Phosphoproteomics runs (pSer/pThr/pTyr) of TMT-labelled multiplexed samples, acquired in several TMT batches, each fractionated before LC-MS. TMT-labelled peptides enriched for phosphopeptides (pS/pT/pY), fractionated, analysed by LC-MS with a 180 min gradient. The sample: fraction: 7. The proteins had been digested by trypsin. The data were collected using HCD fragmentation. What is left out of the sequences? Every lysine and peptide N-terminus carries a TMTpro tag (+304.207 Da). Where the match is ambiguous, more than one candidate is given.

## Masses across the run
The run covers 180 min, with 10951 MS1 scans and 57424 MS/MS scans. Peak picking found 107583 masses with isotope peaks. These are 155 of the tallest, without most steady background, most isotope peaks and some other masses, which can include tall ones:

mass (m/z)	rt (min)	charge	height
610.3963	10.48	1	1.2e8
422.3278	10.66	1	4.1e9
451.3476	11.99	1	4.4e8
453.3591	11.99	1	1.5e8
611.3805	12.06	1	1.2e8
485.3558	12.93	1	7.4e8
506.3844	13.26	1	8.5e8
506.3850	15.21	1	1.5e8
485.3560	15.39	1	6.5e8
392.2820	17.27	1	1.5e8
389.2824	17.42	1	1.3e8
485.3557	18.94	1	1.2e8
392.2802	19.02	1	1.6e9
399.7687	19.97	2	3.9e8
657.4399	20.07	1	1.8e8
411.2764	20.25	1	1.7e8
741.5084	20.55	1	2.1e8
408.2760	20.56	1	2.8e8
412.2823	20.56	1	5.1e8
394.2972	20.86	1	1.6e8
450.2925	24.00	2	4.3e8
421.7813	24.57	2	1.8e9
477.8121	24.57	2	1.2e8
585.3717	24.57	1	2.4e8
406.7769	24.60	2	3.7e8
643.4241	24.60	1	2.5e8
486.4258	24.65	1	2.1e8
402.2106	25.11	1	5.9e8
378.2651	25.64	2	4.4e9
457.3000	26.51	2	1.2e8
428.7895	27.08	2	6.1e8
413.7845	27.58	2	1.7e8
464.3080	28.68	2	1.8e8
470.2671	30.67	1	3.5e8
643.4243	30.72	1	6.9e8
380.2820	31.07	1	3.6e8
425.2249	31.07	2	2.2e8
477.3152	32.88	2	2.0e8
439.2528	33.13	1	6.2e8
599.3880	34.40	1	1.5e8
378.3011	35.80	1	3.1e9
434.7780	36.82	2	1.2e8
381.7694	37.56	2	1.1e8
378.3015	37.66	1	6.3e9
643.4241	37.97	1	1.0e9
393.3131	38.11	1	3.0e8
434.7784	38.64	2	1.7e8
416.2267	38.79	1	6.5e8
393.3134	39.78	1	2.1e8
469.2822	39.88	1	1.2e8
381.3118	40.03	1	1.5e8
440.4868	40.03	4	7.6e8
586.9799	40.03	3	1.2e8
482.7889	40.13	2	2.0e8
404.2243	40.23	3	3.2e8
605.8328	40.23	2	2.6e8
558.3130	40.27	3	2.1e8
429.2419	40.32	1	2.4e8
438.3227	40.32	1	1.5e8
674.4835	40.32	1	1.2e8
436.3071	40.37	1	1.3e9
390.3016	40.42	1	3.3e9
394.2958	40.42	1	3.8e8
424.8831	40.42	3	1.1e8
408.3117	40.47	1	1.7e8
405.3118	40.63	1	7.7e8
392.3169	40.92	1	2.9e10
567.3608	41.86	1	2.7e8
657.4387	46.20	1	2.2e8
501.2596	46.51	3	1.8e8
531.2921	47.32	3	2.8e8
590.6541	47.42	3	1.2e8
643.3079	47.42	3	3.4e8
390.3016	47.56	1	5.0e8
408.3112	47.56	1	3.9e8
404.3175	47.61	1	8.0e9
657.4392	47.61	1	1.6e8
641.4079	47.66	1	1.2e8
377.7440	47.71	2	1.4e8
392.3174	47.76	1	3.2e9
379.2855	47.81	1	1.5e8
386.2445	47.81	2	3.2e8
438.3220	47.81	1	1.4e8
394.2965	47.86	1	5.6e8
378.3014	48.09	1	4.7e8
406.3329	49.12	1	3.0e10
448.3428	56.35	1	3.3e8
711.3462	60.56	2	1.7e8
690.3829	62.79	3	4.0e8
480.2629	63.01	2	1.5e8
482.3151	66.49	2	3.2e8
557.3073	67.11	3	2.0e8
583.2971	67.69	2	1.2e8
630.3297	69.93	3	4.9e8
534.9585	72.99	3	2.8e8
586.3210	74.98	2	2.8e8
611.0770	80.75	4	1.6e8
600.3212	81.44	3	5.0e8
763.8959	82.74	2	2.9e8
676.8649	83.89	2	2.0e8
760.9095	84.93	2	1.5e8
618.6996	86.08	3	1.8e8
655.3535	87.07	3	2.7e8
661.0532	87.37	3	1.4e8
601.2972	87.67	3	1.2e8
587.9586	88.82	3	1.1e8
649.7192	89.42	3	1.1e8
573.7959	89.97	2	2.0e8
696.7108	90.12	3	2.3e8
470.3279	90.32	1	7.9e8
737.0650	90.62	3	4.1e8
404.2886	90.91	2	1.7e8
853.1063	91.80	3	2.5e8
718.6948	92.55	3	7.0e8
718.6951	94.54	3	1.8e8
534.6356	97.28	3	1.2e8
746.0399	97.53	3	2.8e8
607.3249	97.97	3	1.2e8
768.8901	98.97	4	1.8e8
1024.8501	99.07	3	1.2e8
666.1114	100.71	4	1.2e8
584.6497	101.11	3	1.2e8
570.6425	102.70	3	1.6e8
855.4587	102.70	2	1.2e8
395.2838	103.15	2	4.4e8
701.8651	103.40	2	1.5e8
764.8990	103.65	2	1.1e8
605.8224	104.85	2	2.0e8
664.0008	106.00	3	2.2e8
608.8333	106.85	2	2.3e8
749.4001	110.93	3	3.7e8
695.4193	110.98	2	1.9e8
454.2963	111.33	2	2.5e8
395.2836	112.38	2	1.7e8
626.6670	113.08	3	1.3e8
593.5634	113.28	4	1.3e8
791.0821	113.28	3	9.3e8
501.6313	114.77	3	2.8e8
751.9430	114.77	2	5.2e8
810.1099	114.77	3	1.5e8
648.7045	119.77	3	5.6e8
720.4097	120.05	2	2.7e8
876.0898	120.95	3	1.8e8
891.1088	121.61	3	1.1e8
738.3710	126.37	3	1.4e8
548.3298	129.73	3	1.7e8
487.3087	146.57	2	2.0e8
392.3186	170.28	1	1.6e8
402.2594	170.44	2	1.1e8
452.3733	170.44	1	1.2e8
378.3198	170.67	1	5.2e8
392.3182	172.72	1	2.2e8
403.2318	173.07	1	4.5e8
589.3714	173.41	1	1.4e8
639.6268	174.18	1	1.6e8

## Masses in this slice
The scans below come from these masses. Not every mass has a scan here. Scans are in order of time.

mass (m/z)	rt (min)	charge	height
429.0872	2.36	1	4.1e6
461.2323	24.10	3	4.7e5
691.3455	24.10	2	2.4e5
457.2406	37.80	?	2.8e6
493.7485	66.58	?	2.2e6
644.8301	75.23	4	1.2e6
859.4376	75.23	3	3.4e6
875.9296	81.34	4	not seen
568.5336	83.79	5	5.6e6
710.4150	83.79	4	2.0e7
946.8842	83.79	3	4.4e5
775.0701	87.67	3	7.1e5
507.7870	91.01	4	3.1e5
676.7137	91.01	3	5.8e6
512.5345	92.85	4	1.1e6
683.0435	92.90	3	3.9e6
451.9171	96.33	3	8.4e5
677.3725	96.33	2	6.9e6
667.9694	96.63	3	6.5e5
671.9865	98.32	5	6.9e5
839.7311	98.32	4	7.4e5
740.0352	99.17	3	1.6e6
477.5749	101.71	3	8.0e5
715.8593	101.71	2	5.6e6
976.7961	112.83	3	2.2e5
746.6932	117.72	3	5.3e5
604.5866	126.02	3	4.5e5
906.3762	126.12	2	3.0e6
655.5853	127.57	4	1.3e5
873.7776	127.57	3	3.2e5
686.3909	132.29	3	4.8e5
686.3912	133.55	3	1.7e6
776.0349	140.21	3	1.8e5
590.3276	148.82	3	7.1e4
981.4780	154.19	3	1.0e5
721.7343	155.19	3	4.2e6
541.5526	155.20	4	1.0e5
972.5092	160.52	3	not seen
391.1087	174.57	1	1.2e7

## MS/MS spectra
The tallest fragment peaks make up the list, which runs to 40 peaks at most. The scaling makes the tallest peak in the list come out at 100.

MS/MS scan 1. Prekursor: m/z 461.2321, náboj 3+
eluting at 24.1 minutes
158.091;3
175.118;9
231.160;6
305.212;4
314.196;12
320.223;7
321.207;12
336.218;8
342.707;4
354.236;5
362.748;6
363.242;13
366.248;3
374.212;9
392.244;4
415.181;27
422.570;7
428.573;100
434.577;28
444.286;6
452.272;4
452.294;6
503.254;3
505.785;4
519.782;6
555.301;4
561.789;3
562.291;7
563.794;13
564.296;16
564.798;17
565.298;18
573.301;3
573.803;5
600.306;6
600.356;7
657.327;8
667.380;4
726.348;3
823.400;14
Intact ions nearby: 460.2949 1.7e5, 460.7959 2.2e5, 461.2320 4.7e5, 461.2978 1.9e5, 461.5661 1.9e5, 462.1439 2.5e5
Ranked matches:
  RPS(+79.97)GPEGAAR (0.99)
Peak identities: y1 = 175.118, y4 = 374.212, y5 = 503.254, y6 = 600.306, y7 = 657.327, b1 2+ = 231.160, y1-NH3 = 158.091, y8-H3PO4 = 726.348, y9-H3PO4 = 823.400, b3-H3PO4 2+ = 314.196, b4-H3PO4 2+ = 342.707, b8-H3PO4 2+ = 519.782, b9-H3PO4 2+ = 555.301, p-H3PO4 3+ = 428.573, tag ion = 305.212

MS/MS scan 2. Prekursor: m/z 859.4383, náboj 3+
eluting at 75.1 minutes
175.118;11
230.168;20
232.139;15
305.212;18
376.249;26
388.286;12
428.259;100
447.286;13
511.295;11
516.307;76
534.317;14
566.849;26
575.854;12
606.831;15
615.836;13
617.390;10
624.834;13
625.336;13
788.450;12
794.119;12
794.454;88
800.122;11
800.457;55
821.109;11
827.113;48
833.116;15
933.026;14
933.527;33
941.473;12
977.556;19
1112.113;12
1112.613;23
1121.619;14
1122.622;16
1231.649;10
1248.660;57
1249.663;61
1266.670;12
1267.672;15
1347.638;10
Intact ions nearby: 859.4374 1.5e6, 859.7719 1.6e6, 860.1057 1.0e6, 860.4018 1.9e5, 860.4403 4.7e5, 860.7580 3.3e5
Ranked matches:
  AAS(+79.97)PSKPPISNASAT(+79.97)PVGR (0.75)
  AASPS(+79.97)KPPISNASAT(+79.97)PVGR (0.10)
  AAS(+79.97)PSKPPISNAS(+79.97)ATPVGR (0.05)
Same sequence; the site is what is uncertain.
Peak identities for the leading candidate: y1 = 175.118, y2 = 232.139, y4 = 428.259, b1 = 376.249, b2 = 447.286, b6 2+ = 615.836, y5-H3PO4 = 511.295, y10-H3PO4 = 941.473, y13-H3PO4 = 1248.660, y13-H3PO4 2+ = 624.834, y16-H3PO4 2+ = 933.026, b3-H3PO4 = 516.307, b6-H3PO4 2+ = 566.849, b6-H2O 2+ = 606.831, internal PSK = 617.390, tag ion = 305.212, y13-H3PO4 2+ isotope = 625.336, y13-H3PO4 isotope = 1249.663

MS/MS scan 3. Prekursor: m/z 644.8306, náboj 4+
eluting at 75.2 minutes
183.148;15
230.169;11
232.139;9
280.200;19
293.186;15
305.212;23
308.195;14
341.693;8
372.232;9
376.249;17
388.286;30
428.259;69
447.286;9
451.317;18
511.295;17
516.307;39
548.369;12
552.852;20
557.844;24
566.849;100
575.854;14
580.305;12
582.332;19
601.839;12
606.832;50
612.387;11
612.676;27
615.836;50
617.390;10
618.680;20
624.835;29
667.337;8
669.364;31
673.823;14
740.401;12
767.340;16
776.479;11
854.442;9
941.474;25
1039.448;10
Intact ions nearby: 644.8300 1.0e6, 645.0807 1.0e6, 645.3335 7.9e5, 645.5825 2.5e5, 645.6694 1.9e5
Ranked matches:
  AAS(+79.97)PSKPPISNASAT(+79.97)PVGR (0.98)
Peak identities: y2 = 232.139, y4 = 428.259, y7 = 767.340, y10 = 1039.448, y13 2+ = 673.823, b1 = 376.249, b2 = 447.286, b6 2+ = 615.836, y5-H3PO4 = 511.295, y6-H3PO4 = 582.332, y7-H3PO4 = 669.364, y8-H3PO4 = 740.401, y9-H3PO4 = 854.442, y10-H3PO4 = 941.474, y13-H3PO4 2+ = 624.835, b3-H3PO4 = 516.307, b6-H3PO4 2+ = 566.849, b6-H2O 2+ = 606.832, internal PPI = 308.195, internal PPISNA = 580.305, internal PSK = 617.390, tag ion = 305.212

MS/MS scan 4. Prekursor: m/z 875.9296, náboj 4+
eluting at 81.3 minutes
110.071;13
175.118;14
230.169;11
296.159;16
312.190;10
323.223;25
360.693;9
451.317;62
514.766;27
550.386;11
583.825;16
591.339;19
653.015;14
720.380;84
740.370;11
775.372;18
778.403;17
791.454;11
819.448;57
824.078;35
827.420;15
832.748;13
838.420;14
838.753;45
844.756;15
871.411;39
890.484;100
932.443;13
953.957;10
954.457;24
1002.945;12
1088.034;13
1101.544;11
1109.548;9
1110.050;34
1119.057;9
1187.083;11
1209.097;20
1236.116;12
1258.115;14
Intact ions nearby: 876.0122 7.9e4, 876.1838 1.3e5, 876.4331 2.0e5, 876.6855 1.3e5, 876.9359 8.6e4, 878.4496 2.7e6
Ranked matches:
  GTQEVAPPTPLTPTSHTANTS(+79.97)PRPVSGMER (0.60)
  GTQEVAPPTPLTPTS(+79.97)HTANTSPRPVSGMER (0.10)
  GTQEVAPPTPLTPT(+79.97)SHTANTSPRPVSGMER (0.05)
  GTQEVAPPTPLTPTSHT(+79.97)ANTSPRPVSGMER (0.05)
Same sequence; the site is what is uncertain.
Peak identities for the leading candidate: y1 = 175.118, y7 = 775.372, y9 2+ = 514.766, y18 2+ = 1002.945, b3 = 591.339, b4 = 720.380, b5 = 819.448, b6 = 890.484, y18-H3PO4 2+ = 953.957, a5 = 791.454, internal PPT = 296.159, internal TPL = 312.190, immonium H = 110.071

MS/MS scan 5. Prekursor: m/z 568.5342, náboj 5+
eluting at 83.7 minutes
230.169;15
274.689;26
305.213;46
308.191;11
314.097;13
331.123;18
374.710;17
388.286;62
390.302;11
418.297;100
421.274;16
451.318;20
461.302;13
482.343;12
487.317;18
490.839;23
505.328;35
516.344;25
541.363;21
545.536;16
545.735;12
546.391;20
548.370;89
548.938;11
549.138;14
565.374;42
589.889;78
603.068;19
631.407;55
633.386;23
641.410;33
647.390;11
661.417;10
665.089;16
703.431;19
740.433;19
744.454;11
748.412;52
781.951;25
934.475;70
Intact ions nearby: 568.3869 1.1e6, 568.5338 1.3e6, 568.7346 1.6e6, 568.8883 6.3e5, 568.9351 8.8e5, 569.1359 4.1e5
Ranked matches:
  ISQDADLKT(+79.97)PTKPK (0.99)
Peak identities: y1 = 451.318, y2 = 548.370, y2 2+ = 274.689, y3 2+ = 490.839, y4 2+ = 541.363, y5 2+ = 589.889, b1 = 418.297, b2 = 505.328, b3 = 633.386, b4 = 748.412, b6 = 934.475, b8 2+ = 740.433, y6-H3PO4 2+ = 631.407, b2-H2O = 487.317, b9-H3PO4 2+ = 781.951, a1 = 390.302, p-H3PO4 5+ = 548.938, internal SQD = 331.123, internal LK = 546.391, internal DLK = 661.417, tag ion = 305.213, p-H3PO4 5+ isotope = 549.138

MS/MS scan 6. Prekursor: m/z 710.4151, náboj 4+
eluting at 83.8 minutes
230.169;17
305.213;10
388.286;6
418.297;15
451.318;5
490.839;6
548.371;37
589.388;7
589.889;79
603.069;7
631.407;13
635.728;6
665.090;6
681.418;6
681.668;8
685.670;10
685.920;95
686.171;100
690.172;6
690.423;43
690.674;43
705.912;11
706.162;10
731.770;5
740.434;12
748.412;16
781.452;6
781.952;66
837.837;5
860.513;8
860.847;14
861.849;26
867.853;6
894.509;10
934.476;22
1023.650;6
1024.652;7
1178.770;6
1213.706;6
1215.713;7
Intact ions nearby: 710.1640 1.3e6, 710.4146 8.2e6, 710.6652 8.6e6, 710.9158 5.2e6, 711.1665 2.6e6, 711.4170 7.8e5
Same neutral mass as scan 5, in a different charge state and at about the same time. Recurring here: that scan's b1, b4, b6, b8 2+, y1, y2, y3 2+ and y5 2+.
Ranked matches:
  ISQDADLKT(+79.97)PTKPK (0.99)
Peak identities: y1 = 451.318, y2 = 548.371, y3 2+ = 490.839, y5 = 1178.770, y5 2+ = 589.889, y8 3+ = 635.728, b1 = 418.297, b4 = 748.412, b6 = 934.476, b8 2+ = 740.434, y6-H3PO4 2+ = 631.407, b9-H3PO4 2+ = 781.952, p-H3PO4 4+ = 685.920, p-H2O 4+ = 705.912, p-NH3 4+ = 706.162, tag ion = 305.213, p-H3PO4 4+ isotope = 686.171

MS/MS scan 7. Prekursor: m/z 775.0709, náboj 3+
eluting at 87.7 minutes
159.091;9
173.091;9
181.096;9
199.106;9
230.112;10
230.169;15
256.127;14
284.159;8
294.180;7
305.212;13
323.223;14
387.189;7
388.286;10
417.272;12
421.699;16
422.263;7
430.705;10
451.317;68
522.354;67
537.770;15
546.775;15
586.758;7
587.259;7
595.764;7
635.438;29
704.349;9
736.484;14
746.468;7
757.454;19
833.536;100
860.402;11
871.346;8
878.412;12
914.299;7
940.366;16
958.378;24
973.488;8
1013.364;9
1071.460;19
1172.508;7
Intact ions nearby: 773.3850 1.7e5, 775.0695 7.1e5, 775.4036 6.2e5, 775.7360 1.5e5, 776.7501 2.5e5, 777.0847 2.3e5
Ranked matches:
  SES(+79.97)NSSITATQPTLAK (0.60)
  S(+79.97)ESNSSITATQPTLAK (0.20)
Same sequence; the site is what is uncertain.
Peak identities for the leading candidate: y1 = 451.317, y2 = 522.354, y3 = 635.438, y4 = 736.484, y5 = 833.536, y5 2+ = 417.272, b4-H3PO4 = 704.349, b5-H2O = 871.346, b6-H3PO4 = 878.412, b6-H2O = 958.378, b7-H2O = 1071.460, b8-H2O = 1172.508, internal TA = 173.091, internal PT-H2O = 181.096, internal PT = 199.106, internal TQ = 230.112, tag ion = 305.212

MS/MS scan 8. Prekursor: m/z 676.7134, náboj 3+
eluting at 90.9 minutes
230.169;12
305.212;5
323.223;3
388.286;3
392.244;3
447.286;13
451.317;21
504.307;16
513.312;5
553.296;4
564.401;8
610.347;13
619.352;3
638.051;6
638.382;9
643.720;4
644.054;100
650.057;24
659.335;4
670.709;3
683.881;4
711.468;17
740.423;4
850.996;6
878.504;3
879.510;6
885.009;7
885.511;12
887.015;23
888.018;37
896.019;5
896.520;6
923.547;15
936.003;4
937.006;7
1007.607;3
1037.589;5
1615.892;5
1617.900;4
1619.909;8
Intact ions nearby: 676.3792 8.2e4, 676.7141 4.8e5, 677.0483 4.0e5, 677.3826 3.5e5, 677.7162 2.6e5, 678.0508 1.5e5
Ranked matches:
  SKS(+79.97)NPDFLK (0.95)
Peak identities: y1 = 451.317, y2 = 564.401, y3 = 711.468, y5 = 923.547, y6 = 1037.589, b1 = 392.244, b4 2+ = 553.296, b6 2+ = 659.335, b3-H3PO4 2+ = 447.286, b4-H3PO4 = 1007.607, b4-H3PO4 2+ = 504.307, b6-H3PO4 2+ = 610.347, b7-H3PO4 2+ = 683.881, b8-H3PO4 2+ = 740.423, p-H3PO4 3+ = 644.054, p-H2O 3+ = 670.709, tag ion = 305.212

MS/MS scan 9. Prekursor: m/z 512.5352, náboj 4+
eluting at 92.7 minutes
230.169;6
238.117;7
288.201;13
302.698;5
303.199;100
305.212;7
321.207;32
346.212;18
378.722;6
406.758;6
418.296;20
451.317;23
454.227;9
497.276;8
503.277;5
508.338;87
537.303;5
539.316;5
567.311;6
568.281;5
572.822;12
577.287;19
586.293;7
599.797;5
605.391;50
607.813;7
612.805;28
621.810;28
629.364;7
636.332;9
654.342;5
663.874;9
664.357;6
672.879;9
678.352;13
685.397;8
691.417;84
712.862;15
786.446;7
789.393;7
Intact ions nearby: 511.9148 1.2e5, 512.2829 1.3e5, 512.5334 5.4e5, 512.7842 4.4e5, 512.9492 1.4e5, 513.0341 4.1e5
Ranked matches:
  RFT(+79.97)PPSTALSPGK (0.95)
Peak identities: y1 = 451.317, y2 = 508.338, y3 = 605.391, y3 2+ = 303.199, b3 = 789.393, b7 2+ = 586.293, b8 2+ = 621.810, b9 2+ = 678.352, b3-H3PO4 = 691.417, b3-H3PO4 2+ = 346.212, b7-H3PO4 2+ = 537.303, b7-H2O 2+ = 577.287, b8-H3PO4 2+ = 572.822, b8-H2O 2+ = 612.805, b9-H3PO4 2+ = 629.364, b10-H3PO4 2+ = 672.879, b10-H2O 2+ = 712.862, internal PPSTA = 454.227, internal PPSTAL = 567.311, tag ion = 305.212

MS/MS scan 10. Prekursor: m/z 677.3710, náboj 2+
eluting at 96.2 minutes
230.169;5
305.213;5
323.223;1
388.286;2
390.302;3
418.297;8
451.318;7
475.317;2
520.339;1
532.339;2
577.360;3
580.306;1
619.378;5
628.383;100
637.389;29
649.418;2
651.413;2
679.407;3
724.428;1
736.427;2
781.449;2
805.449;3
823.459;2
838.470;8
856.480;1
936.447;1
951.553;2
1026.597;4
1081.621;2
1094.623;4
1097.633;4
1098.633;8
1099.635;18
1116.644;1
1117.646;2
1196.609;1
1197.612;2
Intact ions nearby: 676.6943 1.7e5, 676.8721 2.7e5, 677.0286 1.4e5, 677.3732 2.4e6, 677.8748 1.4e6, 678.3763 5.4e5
Ranked matches:
  LGGFGS(+79.97)K (0.99)
Peak identities: y1 = 451.318, y6 = 936.447, b1 = 418.297, b2 = 475.317, b3 = 532.339, b4 = 679.407, b5 = 736.427, y2-H3PO4 = 520.339, y3-H3PO4 = 577.360, y4-H3PO4 = 724.428, y5-H3PO4 = 781.449, y6-H3PO4 = 838.470, b6-H3PO4 = 805.449, a1 = 390.302, a4 = 651.413, p-H3PO4 2+ = 628.383, tag ion = 305.213

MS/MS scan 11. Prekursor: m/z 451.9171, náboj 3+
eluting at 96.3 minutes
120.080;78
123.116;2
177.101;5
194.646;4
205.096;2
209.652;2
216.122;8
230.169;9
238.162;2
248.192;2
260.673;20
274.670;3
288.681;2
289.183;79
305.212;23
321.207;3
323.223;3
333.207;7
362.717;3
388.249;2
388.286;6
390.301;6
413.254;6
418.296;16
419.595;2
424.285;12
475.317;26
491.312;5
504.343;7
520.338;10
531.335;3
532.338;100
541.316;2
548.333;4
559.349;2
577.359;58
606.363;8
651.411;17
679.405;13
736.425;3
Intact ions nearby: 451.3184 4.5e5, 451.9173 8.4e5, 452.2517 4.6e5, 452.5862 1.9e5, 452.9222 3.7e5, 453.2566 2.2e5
The same neutral mass as scan 10, in a different charge state and at about the same time. The peaks in common include that scan's b1, b2, b3, b4 and b5.
Ranked matches:
  LGGFGS(+79.97)K (0.98)
Peak identities: b1 = 418.296, b2 = 475.317, b3 = 532.338, b4 = 679.405, b5 = 736.425, y2-H3PO4 = 520.338, y2-H3PO4 2+ = 260.673, y3-H3PO4 = 577.359, y3-H3PO4 2+ = 289.183, y4-H3PO4 2+ = 362.717, a1 = 390.301, a3 = 504.343, a4 = 651.411, internal GF-CO = 177.101, internal GF = 205.096, immonium F = 120.080, tag ion = 305.212

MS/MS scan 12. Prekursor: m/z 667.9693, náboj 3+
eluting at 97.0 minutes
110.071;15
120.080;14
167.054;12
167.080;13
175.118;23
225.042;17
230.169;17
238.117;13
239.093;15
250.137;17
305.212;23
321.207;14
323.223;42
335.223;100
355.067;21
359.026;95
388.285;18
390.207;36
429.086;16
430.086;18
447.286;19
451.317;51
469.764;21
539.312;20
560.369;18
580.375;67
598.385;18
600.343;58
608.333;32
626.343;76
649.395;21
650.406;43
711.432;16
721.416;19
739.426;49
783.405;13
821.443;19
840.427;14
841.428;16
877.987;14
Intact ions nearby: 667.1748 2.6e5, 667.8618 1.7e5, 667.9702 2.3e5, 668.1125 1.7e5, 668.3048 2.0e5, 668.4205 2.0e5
Ranked matches:
  SFSLAS(+79.97)SGNS(+79.97)PISQR (0.65)
  SFSLASS(+79.97)GNS(+79.97)PISQR (0.30)
Same sequence; the site is what is uncertain.
Peak identities for the leading candidate: y1 = 175.118, y3 = 390.207, y5 = 600.343, b2 = 539.312, b3 = 626.343, b4 = 739.426, y7-H3PO4 = 783.405, y8-H3PO4 = 840.427, b3-H2O = 608.333, b4-H2O = 721.416, a4 = 711.432, immonium F = 120.080, tag ion = 305.212

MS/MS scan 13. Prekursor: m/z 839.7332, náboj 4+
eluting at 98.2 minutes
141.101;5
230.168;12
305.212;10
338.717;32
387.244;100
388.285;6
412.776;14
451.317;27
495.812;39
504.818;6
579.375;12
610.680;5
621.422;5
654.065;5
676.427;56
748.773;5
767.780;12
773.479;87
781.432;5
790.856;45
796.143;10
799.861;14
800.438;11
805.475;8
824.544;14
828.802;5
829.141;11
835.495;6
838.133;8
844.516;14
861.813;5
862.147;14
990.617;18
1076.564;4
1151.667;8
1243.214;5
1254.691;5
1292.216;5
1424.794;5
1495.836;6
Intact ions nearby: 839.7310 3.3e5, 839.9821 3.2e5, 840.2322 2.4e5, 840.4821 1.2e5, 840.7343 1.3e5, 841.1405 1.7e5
Ranked matches:
  SKPS(+79.97)PPKDQVLGDGIAPPQK (0.95)
Peak identities: y1 = 451.317, y2 = 579.375, y3 = 676.427, y3 2+ = 338.717, y4 = 773.479, y4 2+ = 387.244, y5 = 844.516, b2 = 824.544, b2 2+ = 412.776, b8 3+ = 610.680, b13 3+ = 781.432, b14 3+ = 800.438, b15 3+ = 838.133, b16 2+ = 1292.216, b16 3+ = 861.813, b4-H3PO4 = 990.617, b4-H3PO4 2+ = 495.812, tag ion = 305.212, b16 3+ isotope = 862.147

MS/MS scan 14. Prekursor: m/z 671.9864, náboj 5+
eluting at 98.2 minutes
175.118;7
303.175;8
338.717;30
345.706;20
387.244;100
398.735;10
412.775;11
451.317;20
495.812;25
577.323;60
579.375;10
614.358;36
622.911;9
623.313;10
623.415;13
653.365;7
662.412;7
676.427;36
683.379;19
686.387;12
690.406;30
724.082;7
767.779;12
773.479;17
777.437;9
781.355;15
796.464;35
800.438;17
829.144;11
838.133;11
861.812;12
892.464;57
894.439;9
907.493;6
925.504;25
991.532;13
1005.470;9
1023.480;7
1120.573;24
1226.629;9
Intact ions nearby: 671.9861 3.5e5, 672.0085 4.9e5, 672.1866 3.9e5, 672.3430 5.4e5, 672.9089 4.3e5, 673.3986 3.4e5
Same neutral mass as scan 13, in a different charge state and at about the same time. Shared peaks include scan 13's b15 3+, b16 3+, y1, y2, y3, y3 2+, y4 and y4 2+.
Ranked matches:
  SKPS(+79.97)PPKDQVLGDGIAPPQK (0.95)
Peak identities: y1 = 451.317, y2 = 579.375, y3 = 676.427, y3 2+ = 338.717, y4 = 773.479, y4 2+ = 387.244, b2 2+ = 412.775, b9 3+ = 653.365, b10 3+ = 686.387, b11 3+ = 724.082, b14 3+ = 800.438, b15 3+ = 838.133, b16 3+ = 861.812, b4-H3PO4 2+ = 495.812

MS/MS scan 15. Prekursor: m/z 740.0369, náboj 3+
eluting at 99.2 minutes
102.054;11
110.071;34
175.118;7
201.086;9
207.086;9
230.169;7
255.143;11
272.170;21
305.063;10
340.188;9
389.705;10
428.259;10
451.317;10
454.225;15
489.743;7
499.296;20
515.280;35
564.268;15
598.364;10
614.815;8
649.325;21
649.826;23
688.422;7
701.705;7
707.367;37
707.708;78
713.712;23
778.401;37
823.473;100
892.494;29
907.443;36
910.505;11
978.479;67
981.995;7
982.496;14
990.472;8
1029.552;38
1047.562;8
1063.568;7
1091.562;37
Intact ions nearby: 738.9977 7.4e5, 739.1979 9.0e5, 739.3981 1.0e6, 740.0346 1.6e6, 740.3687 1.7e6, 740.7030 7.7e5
Ranked matches: not identified

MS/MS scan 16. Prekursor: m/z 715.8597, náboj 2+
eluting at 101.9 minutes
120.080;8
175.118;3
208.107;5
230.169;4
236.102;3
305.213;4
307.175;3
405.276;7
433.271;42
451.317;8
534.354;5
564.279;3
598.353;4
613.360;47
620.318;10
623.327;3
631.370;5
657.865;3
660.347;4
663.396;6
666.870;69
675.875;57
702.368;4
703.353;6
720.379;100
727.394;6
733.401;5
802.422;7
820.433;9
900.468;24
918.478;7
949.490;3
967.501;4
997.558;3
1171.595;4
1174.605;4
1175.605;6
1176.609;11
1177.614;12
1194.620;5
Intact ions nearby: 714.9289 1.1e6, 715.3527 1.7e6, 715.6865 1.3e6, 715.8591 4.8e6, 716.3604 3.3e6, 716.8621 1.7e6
Ranked matches:
  QPT(+79.97)PPFFGR (0.98)
Peak identities: y1 = 175.118, y5 = 623.327, y6 = 720.379, b1 = 433.271, y6-NH3 = 703.353, y8-H3PO4 = 900.468, b3-H3PO4 = 613.360, a1 = 405.276, p-H3PO4 2+ = 666.870, immonium F = 120.080, tag ion = 305.213

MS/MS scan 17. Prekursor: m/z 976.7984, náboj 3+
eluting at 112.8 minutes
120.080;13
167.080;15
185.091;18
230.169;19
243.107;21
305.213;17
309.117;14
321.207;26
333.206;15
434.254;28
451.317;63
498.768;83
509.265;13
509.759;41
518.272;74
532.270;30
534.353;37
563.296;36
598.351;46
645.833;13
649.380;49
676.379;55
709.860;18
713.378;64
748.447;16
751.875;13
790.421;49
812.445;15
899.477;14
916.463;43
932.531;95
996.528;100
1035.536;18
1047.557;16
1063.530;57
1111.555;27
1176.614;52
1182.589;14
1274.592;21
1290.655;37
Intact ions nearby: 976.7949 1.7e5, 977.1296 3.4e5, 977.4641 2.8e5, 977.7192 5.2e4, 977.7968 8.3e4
Ranked matches:
  EELNGS(+79.97)FLNQTEADPSVDM(+15.99)K (0.99)
Peak identities: y1 = 451.317, y2 = 598.351, y3 = 713.378, y4 = 812.445, y5 = 899.477, y6 = 996.528, y6 2+ = 498.768, y7 = 1111.555, y8 = 1182.589, b1 = 434.254, b2 = 563.296, b3 = 676.379, b4 = 790.421, b8 = 1274.592, y2-CH4SO = 534.353, y3-CH4SO = 649.380, y4-CH4SO = 748.447, y6-CH4SO = 932.531, y7-CH4SO = 1047.557, b6-H3PO4 = 916.463, b7-H3PO4 = 1063.530, b8-H3PO4 = 1176.614, b9-H3PO4 = 1290.655, internal PS-H2O = 167.080, internal PS = 185.091, internal NQ = 243.107, immonium F = 120.080, tag ion = 305.213

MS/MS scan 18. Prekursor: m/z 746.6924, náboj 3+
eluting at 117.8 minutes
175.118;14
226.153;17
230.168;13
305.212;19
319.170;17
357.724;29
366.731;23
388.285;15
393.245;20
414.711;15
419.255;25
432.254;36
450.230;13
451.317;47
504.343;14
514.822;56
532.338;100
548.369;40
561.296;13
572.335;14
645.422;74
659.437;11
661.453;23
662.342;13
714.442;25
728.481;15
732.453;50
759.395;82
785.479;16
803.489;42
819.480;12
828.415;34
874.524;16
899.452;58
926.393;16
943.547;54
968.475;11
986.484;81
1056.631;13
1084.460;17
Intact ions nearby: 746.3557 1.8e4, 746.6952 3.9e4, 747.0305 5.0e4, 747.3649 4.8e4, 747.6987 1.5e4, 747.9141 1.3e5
Ranked matches:
  NIISAAS(+79.97)LSAS(+79.97)PTELGSR (0.99)
Peak identities: y1 = 175.118, y3 = 319.170, y4 = 432.254, y5 = 561.296, y6 = 662.342, y7 = 759.395, y8 = 926.393, y10 = 1084.460, b1 = 419.255, b2 = 532.338, b3 = 645.422, b4 = 732.453, b5 = 803.489, b6 = 874.524, y8-H3PO4 = 828.415, y8-H3PO4 2+ = 414.711, y9-H3PO4 = 899.452, y9-H3PO4 2+ = 450.230, y10-H3PO4 = 986.484, b4-H2O = 714.442, b5-H2O = 785.479, b7-H3PO4 = 943.547, b8-H3PO4 = 1056.631, a2 = 504.343, tag ion = 305.212

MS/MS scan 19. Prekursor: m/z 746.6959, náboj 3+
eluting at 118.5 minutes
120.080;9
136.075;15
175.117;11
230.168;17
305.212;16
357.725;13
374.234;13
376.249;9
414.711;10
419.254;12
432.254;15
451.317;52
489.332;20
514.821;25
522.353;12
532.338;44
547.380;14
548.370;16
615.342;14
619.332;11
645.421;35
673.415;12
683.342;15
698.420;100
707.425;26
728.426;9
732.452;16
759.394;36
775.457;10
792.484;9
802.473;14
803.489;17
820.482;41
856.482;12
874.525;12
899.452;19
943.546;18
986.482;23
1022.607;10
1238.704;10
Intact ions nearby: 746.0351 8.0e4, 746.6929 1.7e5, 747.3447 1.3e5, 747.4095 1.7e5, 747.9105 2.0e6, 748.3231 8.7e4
The same precursor as scan 18. Shared peaks include scan 18's b2, b3, b4, b5, b6, y1, y4 and y7.
Ranked matches:
  NIISAAS(+79.97)LSAS(+79.97)PTELGSR (0.95)
Peak identities: y1 = 175.117, y4 = 432.254, y7 = 759.394, b1 = 419.254, b2 = 532.338, b3 = 645.421, b4 = 732.452, b5 = 803.489, b6 = 874.525, y8-H3PO4 2+ = 414.711, y9-H3PO4 = 899.452, y10-H3PO4 = 986.482, b7-H3PO4 = 943.546, tag ion = 305.212

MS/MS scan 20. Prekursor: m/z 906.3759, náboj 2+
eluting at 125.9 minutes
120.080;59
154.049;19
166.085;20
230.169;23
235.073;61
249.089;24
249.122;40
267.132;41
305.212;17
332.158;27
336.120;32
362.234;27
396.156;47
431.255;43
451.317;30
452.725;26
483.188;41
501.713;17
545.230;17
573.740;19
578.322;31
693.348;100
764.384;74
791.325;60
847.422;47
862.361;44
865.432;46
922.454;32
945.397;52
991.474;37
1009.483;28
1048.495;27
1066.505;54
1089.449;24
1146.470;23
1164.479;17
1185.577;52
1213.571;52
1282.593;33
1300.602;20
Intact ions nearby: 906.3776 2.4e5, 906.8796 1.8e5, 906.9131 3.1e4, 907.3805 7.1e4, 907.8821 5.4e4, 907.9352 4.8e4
Ranked matches:
  GS(+79.97)FDATGSGFSM(+15.99)TF (0.99)
Peak identities: y1 = 166.085, y2 = 267.132, b1 = 362.234, b4 = 791.325, b5 = 862.361, b9 = 1164.479, y2-H2O = 249.122, y3-H2O = 396.156, y4-H2O = 483.188, b2-H3PO4 = 431.255, b3-H3PO4 = 578.322, b4-H3PO4 = 693.348, b5-H3PO4 = 764.384, b6-H3PO4 = 865.432, b6-H2O = 945.397, b7-H3PO4 = 922.454, b8-H3PO4 = 1009.483, b8-H2O = 1089.449, b9-H3PO4 = 1066.505, b9-H2O = 1146.470, b10-H3PO4 = 1213.571, b11-H3PO4 = 1300.602, internal SM(+15.99) = 235.073, internal M(+15.99)T = 249.089, internal SM(+15.99)T = 336.120, immonium F = 120.080, tag ion = 305.212

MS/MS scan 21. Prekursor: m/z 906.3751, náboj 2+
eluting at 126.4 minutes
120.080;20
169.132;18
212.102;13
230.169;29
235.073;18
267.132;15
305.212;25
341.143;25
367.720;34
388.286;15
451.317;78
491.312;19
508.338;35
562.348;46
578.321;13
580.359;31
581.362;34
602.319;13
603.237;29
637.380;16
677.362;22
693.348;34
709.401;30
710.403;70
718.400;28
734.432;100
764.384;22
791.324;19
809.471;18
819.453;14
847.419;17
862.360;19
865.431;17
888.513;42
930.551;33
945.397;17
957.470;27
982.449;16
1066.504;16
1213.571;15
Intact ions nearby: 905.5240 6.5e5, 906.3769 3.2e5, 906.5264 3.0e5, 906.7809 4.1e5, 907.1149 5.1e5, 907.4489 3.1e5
Same precursor as scan 20. The peaks in common include that scan's b4, b5 and y2.
Ranked matches:
  GS(+79.97)FDATGSGFSM(+15.99)TF (0.99)
Peak identities: y2 = 267.132, b4 = 791.324, b5 = 862.360, b3-H3PO4 = 578.321, b4-H3PO4 = 693.348, b5-H3PO4 = 764.384, b6-H3PO4 = 865.431, b6-H2O = 945.397, b9-H3PO4 = 1066.504, b10-H3PO4 = 1213.571, immonium F = 120.080, tag ion = 305.212

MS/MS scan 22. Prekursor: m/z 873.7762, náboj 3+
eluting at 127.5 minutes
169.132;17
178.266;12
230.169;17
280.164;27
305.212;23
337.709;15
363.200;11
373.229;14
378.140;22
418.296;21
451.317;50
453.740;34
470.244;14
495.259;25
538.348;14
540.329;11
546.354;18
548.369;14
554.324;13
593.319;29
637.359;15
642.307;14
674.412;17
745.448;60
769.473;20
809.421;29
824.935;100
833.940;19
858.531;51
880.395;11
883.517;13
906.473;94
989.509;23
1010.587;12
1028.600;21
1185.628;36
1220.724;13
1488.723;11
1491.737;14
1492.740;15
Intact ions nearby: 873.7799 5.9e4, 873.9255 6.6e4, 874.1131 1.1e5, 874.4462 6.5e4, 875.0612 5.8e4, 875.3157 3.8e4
Ranked matches:
  IQQALTS(+79.97)PLPVT(+79.97)PPLEGTHR (0.90)
  IQQALT(+79.97)SPLPVT(+79.97)PPLEGTHR (0.05)
Same sequence; the site is what is uncertain.
Peak identities for the leading candidate: y4 = 470.244, y7 = 809.421, y8 = 906.473, y8 2+ = 453.740, y11 2+ = 642.307, b1 = 418.296, b2 = 546.354, b3 = 674.412, b4 = 745.448, b5 = 858.531, y9-H3PO4 = 989.509, y9-H3PO4 2+ = 495.259, y11-H3PO4 = 1185.628, y11-H3PO4 2+ = 593.319, b7-H3PO4 = 1028.600, internal S(+79.97)PL = 378.140, tag ion = 305.212

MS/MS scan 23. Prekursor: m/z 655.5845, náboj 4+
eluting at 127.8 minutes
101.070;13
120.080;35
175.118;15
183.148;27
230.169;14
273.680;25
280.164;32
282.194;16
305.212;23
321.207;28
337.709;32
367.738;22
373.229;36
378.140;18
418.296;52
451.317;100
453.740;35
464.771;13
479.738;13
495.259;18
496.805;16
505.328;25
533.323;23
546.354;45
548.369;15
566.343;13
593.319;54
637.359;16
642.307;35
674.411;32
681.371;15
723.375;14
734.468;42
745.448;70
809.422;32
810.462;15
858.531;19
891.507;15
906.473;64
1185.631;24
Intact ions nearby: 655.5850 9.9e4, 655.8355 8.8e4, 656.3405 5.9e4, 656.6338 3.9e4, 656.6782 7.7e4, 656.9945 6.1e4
The same neutral mass as scan 22, at another charge and at about the same time. Recurring here: that scan's b2, b3, b4, b5, y7, y8, y8 2+ and y11 2+.
Ranked matches:
  IQQALTS(+79.97)PLPVT(+79.97)PPLEGTHR (0.95)
Peak identities: y1 = 175.118, y7 = 809.422, y8 = 906.473, y8 2+ = 453.740, y11 2+ = 642.307, b1 = 418.296, b2 = 546.354, b3 = 674.411, b4 = 745.448, b5 = 858.531, y9-H3PO4 2+ = 495.259, y11-H3PO4 = 1185.631, y11-H3PO4 2+ = 593.319, internal S(+79.97)PL = 378.140, immonium Q = 101.070, tag ion = 305.212

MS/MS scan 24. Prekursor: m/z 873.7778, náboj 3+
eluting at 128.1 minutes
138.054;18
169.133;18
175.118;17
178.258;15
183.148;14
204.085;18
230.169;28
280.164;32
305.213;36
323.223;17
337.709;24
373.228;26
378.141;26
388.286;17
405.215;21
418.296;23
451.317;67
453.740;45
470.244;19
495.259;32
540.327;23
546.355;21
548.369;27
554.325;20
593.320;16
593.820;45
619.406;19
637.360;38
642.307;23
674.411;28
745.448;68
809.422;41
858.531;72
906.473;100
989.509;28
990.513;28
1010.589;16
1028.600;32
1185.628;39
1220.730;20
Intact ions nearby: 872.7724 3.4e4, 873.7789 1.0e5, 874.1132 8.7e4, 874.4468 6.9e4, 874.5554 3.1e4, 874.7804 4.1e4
The same neutral mass as scan 23, at another charge and at about the same time. The peaks in common include scan 23's b3, b4, b5, y1, y7, y8, y8 2+ and y11 2+.
Ranked matches:
  IQQALTS(+79.97)PLPVT(+79.97)PPLEGTHR (0.90)
  IQQALT(+79.97)SPLPVT(+79.97)PPLEGTHR (0.10)
Same sequence; the site is what is uncertain.
Peak identities for the leading candidate: y1 = 175.118, y4 = 470.244, y7 = 809.422, y7 2+ = 405.215, y8 = 906.473, y8 2+ = 453.740, y11 2+ = 642.307, b1 = 418.296, b2 = 546.355, b3 = 674.411, b4 = 745.448, b5 = 858.531, y9-H3PO4 = 989.509, y9-H3PO4 2+ = 495.259, y11-H3PO4 = 1185.628, y11-H3PO4 2+ = 593.320, b7-H3PO4 = 1028.600, internal S(+79.97)PL = 378.141, tag ion = 305.213, y9-H3PO4 isotope = 990.513

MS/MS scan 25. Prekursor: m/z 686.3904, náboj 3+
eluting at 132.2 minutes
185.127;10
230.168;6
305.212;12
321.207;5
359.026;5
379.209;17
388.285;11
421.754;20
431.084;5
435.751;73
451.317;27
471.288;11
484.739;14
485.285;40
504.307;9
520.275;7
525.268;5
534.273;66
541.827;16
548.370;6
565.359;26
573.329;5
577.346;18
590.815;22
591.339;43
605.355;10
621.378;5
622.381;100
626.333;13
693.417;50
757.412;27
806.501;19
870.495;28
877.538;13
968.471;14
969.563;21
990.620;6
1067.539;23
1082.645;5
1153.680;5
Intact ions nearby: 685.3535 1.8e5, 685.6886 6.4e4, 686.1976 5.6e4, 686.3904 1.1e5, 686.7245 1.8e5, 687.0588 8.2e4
Ranked matches:
  QASPS(+79.97)IVIALAGNK (0.80)
  QAS(+79.97)PSIVIALAGNK (0.15)
Same sequence; the site is what is uncertain.
Peak identities for the leading candidate: y1 = 451.317, y2 = 565.359, y3 = 622.381, y4 = 693.417, y5 = 806.501, y6 = 877.538, y7 = 990.620, b2 = 504.307, b3 = 591.339, b6 = 968.471, b7 = 1067.539, y3-NH3 = 605.355, b3-H2O = 573.329, b5-H3PO4 = 757.412, b6-H3PO4 = 870.495, b7-H3PO4 = 969.563, b8-H3PO4 = 1082.645, b9-H3PO4 = 1153.680, internal IA = 185.127, tag ion = 305.212

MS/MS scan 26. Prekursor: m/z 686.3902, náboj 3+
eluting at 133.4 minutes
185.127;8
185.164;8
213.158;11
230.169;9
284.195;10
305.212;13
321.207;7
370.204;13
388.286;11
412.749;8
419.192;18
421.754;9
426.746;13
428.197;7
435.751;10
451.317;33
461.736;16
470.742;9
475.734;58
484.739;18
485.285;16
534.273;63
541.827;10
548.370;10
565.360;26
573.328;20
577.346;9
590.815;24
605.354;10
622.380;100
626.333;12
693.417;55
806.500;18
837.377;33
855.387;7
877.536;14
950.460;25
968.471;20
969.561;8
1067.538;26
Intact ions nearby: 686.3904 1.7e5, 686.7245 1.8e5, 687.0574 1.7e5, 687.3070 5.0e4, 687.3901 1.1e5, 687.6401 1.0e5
Ranked matches:
  QAS(+79.97)PSIVIALAGNK (0.85)
Peak identities: y1 = 451.317, y2 = 565.360, y3 = 622.380, y4 = 693.417, y5 = 806.500, y6 = 877.536, b5 = 855.387, b6 = 968.471, b7 = 1067.538, y3-NH3 = 605.354, b3-H3PO4 = 573.328, b5-H2O = 837.377, b6-H2O = 950.460, b7-H3PO4 = 969.561, internal IA = 185.127, internal IV-CO = 185.164, internal IV = 213.158, internal VIA = 284.195, tag ion = 305.212

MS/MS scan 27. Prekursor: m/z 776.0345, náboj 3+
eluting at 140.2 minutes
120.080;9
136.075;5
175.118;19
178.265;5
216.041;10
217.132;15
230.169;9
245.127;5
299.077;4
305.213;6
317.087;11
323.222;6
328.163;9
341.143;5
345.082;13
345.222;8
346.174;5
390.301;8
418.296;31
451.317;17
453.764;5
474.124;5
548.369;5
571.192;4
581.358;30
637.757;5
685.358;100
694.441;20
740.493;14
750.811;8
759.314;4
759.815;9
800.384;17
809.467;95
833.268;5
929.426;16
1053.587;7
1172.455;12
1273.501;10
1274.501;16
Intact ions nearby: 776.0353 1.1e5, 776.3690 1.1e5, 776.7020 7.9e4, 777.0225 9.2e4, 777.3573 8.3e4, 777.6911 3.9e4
Ranked matches:
  IYIDPFTY(+79.97)EDPNEAVR (0.95)
Peak identities: y1 = 175.118, y3 = 345.222, y6 = 685.358, y7 = 800.384, y8 = 929.426, y9 = 1172.455, y10 = 1273.501, y12 2+ = 759.314, b1 = 418.296, b2 = 581.358, b3 = 694.441, b4 = 809.467, b6 = 1053.587, a1 = 390.301, internal PF-CO = 217.132, internal PF = 245.127, internal TY(+79.97)-CO = 317.087, internal PFT-H2O = 328.163, internal PNE = 341.143, internal TY(+79.97) = 345.082, internal PFT = 346.174, internal TY(+79.97)E = 474.124, internal PFTY(+79.97)ED = 833.268, immonium F = 120.080, immonium Y = 136.075, immonium Y(ph) = 216.041, tag ion = 305.213

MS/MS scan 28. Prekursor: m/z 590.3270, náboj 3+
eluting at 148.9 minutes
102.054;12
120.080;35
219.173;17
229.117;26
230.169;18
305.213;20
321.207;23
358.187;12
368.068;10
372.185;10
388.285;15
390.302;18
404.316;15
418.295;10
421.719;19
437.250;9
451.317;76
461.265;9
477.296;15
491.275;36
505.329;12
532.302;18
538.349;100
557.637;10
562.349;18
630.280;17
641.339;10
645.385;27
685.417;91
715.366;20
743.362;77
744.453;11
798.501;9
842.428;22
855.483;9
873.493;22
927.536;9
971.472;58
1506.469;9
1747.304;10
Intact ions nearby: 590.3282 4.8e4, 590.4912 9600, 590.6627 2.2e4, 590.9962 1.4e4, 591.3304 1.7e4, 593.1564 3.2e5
Ranked matches:
  SS(+79.97)AIVEIFSK (0.55)
  S(+79.97)SAIVEIFSK (0.45)
Same sequence; the site is what is uncertain.
Peak identities for the leading candidate: y1 = 451.317, y2 = 538.349, y3 = 685.417, y4 = 798.501, y5 = 927.536, b3 = 630.280, b4 = 743.362, b5 = 842.428, b6 = 971.472, b2-H3PO4 = 461.265, b3-H3PO4 = 532.302, b4-H3PO4 = 645.385, b5-H3PO4 = 744.453, b6-H3PO4 = 873.493, a4 = 715.366, internal VE = 229.117, immonium E = 102.054, immonium F = 120.080, tag ion = 305.213

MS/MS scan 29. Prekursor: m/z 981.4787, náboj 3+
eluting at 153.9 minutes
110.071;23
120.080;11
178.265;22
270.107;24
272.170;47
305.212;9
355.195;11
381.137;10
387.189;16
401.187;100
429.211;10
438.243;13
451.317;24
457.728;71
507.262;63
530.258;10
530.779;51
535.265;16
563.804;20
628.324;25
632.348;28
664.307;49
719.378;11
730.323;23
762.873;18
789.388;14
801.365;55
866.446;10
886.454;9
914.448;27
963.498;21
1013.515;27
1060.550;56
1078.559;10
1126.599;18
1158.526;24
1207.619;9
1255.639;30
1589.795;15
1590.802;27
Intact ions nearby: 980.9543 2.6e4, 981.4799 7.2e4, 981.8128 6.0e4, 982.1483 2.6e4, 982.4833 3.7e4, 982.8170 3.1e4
Ranked matches:
  DDEHIVLEPGDLFPPFSPPPS(+79.97)PR (0.99)
Peak identities: y2 = 272.170, y6 = 730.323, y10 = 1158.526, b2 = 535.265, b3 = 664.307, b4 = 801.365, b4 2+ = 401.187, b5 = 914.448, b5 2+ = 457.728, b6 = 1013.515, b6 2+ = 507.262, b7 = 1126.599, b7 2+ = 563.804, b8 = 1255.639, b8 2+ = 628.324, b11 2+ = 762.873, y4-H3PO4 = 438.243, y6-H3PO4 = 632.348, y7-H3PO4 = 719.378, y8-H3PO4 = 866.446, y9-H3PO4 = 963.498, y10-H3PO4 = 1060.550, y10-H3PO4 2+ = 530.779, y11-H3PO4 = 1207.619, y15-H3PO4 = 1589.795, a5 = 886.454, internal PGD = 270.107, internal PPFS = 429.211, internal PGDLF = 530.258, immonium H = 110.071, immonium F = 120.080, tag ion = 305.212, y15-H3PO4 isotope = 1590.802

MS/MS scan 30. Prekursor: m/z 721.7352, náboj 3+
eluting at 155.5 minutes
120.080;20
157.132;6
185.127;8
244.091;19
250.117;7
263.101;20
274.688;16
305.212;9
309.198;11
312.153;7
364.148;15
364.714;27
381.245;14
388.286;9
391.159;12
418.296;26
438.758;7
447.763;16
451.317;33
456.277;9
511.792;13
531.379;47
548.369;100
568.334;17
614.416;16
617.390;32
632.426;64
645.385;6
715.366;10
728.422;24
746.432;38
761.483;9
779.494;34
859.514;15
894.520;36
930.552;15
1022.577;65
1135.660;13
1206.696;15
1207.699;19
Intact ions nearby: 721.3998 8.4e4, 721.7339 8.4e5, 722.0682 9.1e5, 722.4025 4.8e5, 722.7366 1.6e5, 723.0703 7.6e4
Ranked matches:
  ILTFDQLALES(+79.97)PK (0.99)
Peak identities: y1 = 451.317, y2 = 548.369, y2 2+ = 274.688, y3 = 715.366, b1 = 418.296, b2 = 531.379, b3 = 632.426, b4 = 779.494, b5 = 894.520, b6 = 1022.577, b7 = 1135.660, b8 = 1206.696, y3-H3PO4 = 617.390, y3-H3PO4 2+ = 309.198, y4-H3PO4 = 746.432, y5-H3PO4 = 859.514, y6-H3PO4 = 930.552, b3-H2O = 614.416, b4-H2O = 761.483, internal LA-CO = 157.132, internal LA = 185.127, internal DQ = 244.091, internal FD = 263.101, internal TFD = 364.148, internal FDQ = 391.159, immonium F = 120.080, tag ion = 305.212, b8 isotope = 1207.699

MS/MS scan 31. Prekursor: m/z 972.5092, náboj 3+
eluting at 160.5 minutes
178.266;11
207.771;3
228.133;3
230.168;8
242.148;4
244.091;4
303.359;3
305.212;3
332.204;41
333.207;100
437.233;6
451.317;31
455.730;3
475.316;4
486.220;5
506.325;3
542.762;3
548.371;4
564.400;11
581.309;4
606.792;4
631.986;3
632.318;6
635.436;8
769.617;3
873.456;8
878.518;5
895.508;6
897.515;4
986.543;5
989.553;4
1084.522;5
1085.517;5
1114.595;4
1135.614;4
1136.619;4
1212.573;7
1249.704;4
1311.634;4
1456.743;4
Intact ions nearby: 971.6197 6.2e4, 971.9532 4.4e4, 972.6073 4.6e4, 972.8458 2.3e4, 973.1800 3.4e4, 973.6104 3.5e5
Ranked matches:
  EES(+79.97)LQIQVQDILEQNEALK (0.95)
Peak identities: y1 = 451.317, y2 = 564.400, y3 = 635.436, y5 = 878.518, y7 = 1135.614, b6 = 1084.522, b7 = 1212.573, b8 = 1311.634, y6-NH3 = 989.553, b3-H3PO4 = 632.318, b5-H3PO4 = 873.456, b6-H3PO4 = 986.543, b7-H3PO4 = 1114.595, b10-H3PO4 = 1456.743, tag ion = 305.212, b6 isotope = 1085.517, y7 isotope = 1136.619

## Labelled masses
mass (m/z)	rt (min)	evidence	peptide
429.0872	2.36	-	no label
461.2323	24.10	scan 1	RPS(+79.97)GPEGAAR
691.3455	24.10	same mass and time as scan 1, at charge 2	RPS(+79.97)GPEGAAR
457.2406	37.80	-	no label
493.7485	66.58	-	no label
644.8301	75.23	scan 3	AAS(+79.97)PSKPPISNASAT(+79.97)PVGR
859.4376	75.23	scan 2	AAS(+79.97)PSKPPISNASAT(+79.97)PVGR (site uncertain)
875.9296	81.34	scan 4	GTQEVAPPTPLTPTSHTANTS(+79.97)PRPVSGMER (site uncertain)
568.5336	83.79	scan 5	ISQDADLKT(+79.97)PTKPK
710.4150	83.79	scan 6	ISQDADLKT(+79.97)PTKPK
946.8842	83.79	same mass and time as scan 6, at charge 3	ISQDADLKT(+79.97)PTKPK
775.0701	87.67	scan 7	SES(+79.97)NSSITATQPTLAK (uncertain)
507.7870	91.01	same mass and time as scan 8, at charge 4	SKS(+79.97)NPDFLK
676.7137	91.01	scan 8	SKS(+79.97)NPDFLK
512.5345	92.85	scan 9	RFT(+79.97)PPSTALSPGK
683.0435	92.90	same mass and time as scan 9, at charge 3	RFT(+79.97)PPSTALSPGK
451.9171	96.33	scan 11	LGGFGS(+79.97)K
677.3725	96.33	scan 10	LGGFGS(+79.97)K
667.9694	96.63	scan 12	SFSLAS(+79.97)SGNS(+79.97)PISQR (site uncertain)
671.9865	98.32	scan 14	SKPS(+79.97)PPKDQVLGDGIAPPQK
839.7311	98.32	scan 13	SKPS(+79.97)PPKDQVLGDGIAPPQK
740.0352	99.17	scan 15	no label
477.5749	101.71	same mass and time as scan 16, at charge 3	QPT(+79.97)PPFFGR
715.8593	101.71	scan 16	QPT(+79.97)PPFFGR
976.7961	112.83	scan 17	EELNGS(+79.97)FLNQTEADPSVDM(+15.99)K
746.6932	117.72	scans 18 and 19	NIISAAS(+79.97)LSAS(+79.97)PTELGSR
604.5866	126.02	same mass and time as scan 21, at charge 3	GS(+79.97)FDATGSGFSM(+15.99)TF
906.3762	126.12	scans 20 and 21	GS(+79.97)FDATGSGFSM(+15.99)TF
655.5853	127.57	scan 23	IQQALTS(+79.97)PLPVT(+79.97)PPLEGTHR
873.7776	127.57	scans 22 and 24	IQQALTS(+79.97)PLPVT(+79.97)PPLEGTHR (site uncertain)
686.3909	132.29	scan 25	QASPS(+79.97)IVIALAGNK (site uncertain)
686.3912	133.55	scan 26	QAS(+79.97)PSIVIALAGNK
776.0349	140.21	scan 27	IYIDPFTY(+79.97)EDPNEAVR
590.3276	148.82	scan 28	SS(+79.97)AIVEIFSK (site uncertain)
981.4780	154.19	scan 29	DDEHIVLEPGDLFPPFSPPPS(+79.97)PR
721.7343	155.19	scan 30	ILTFDQLALES(+79.97)PK
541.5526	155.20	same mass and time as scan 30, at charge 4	ILTFDQLALES(+79.97)PK
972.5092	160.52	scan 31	EES(+79.97)LQIQVQDILEQNEALK
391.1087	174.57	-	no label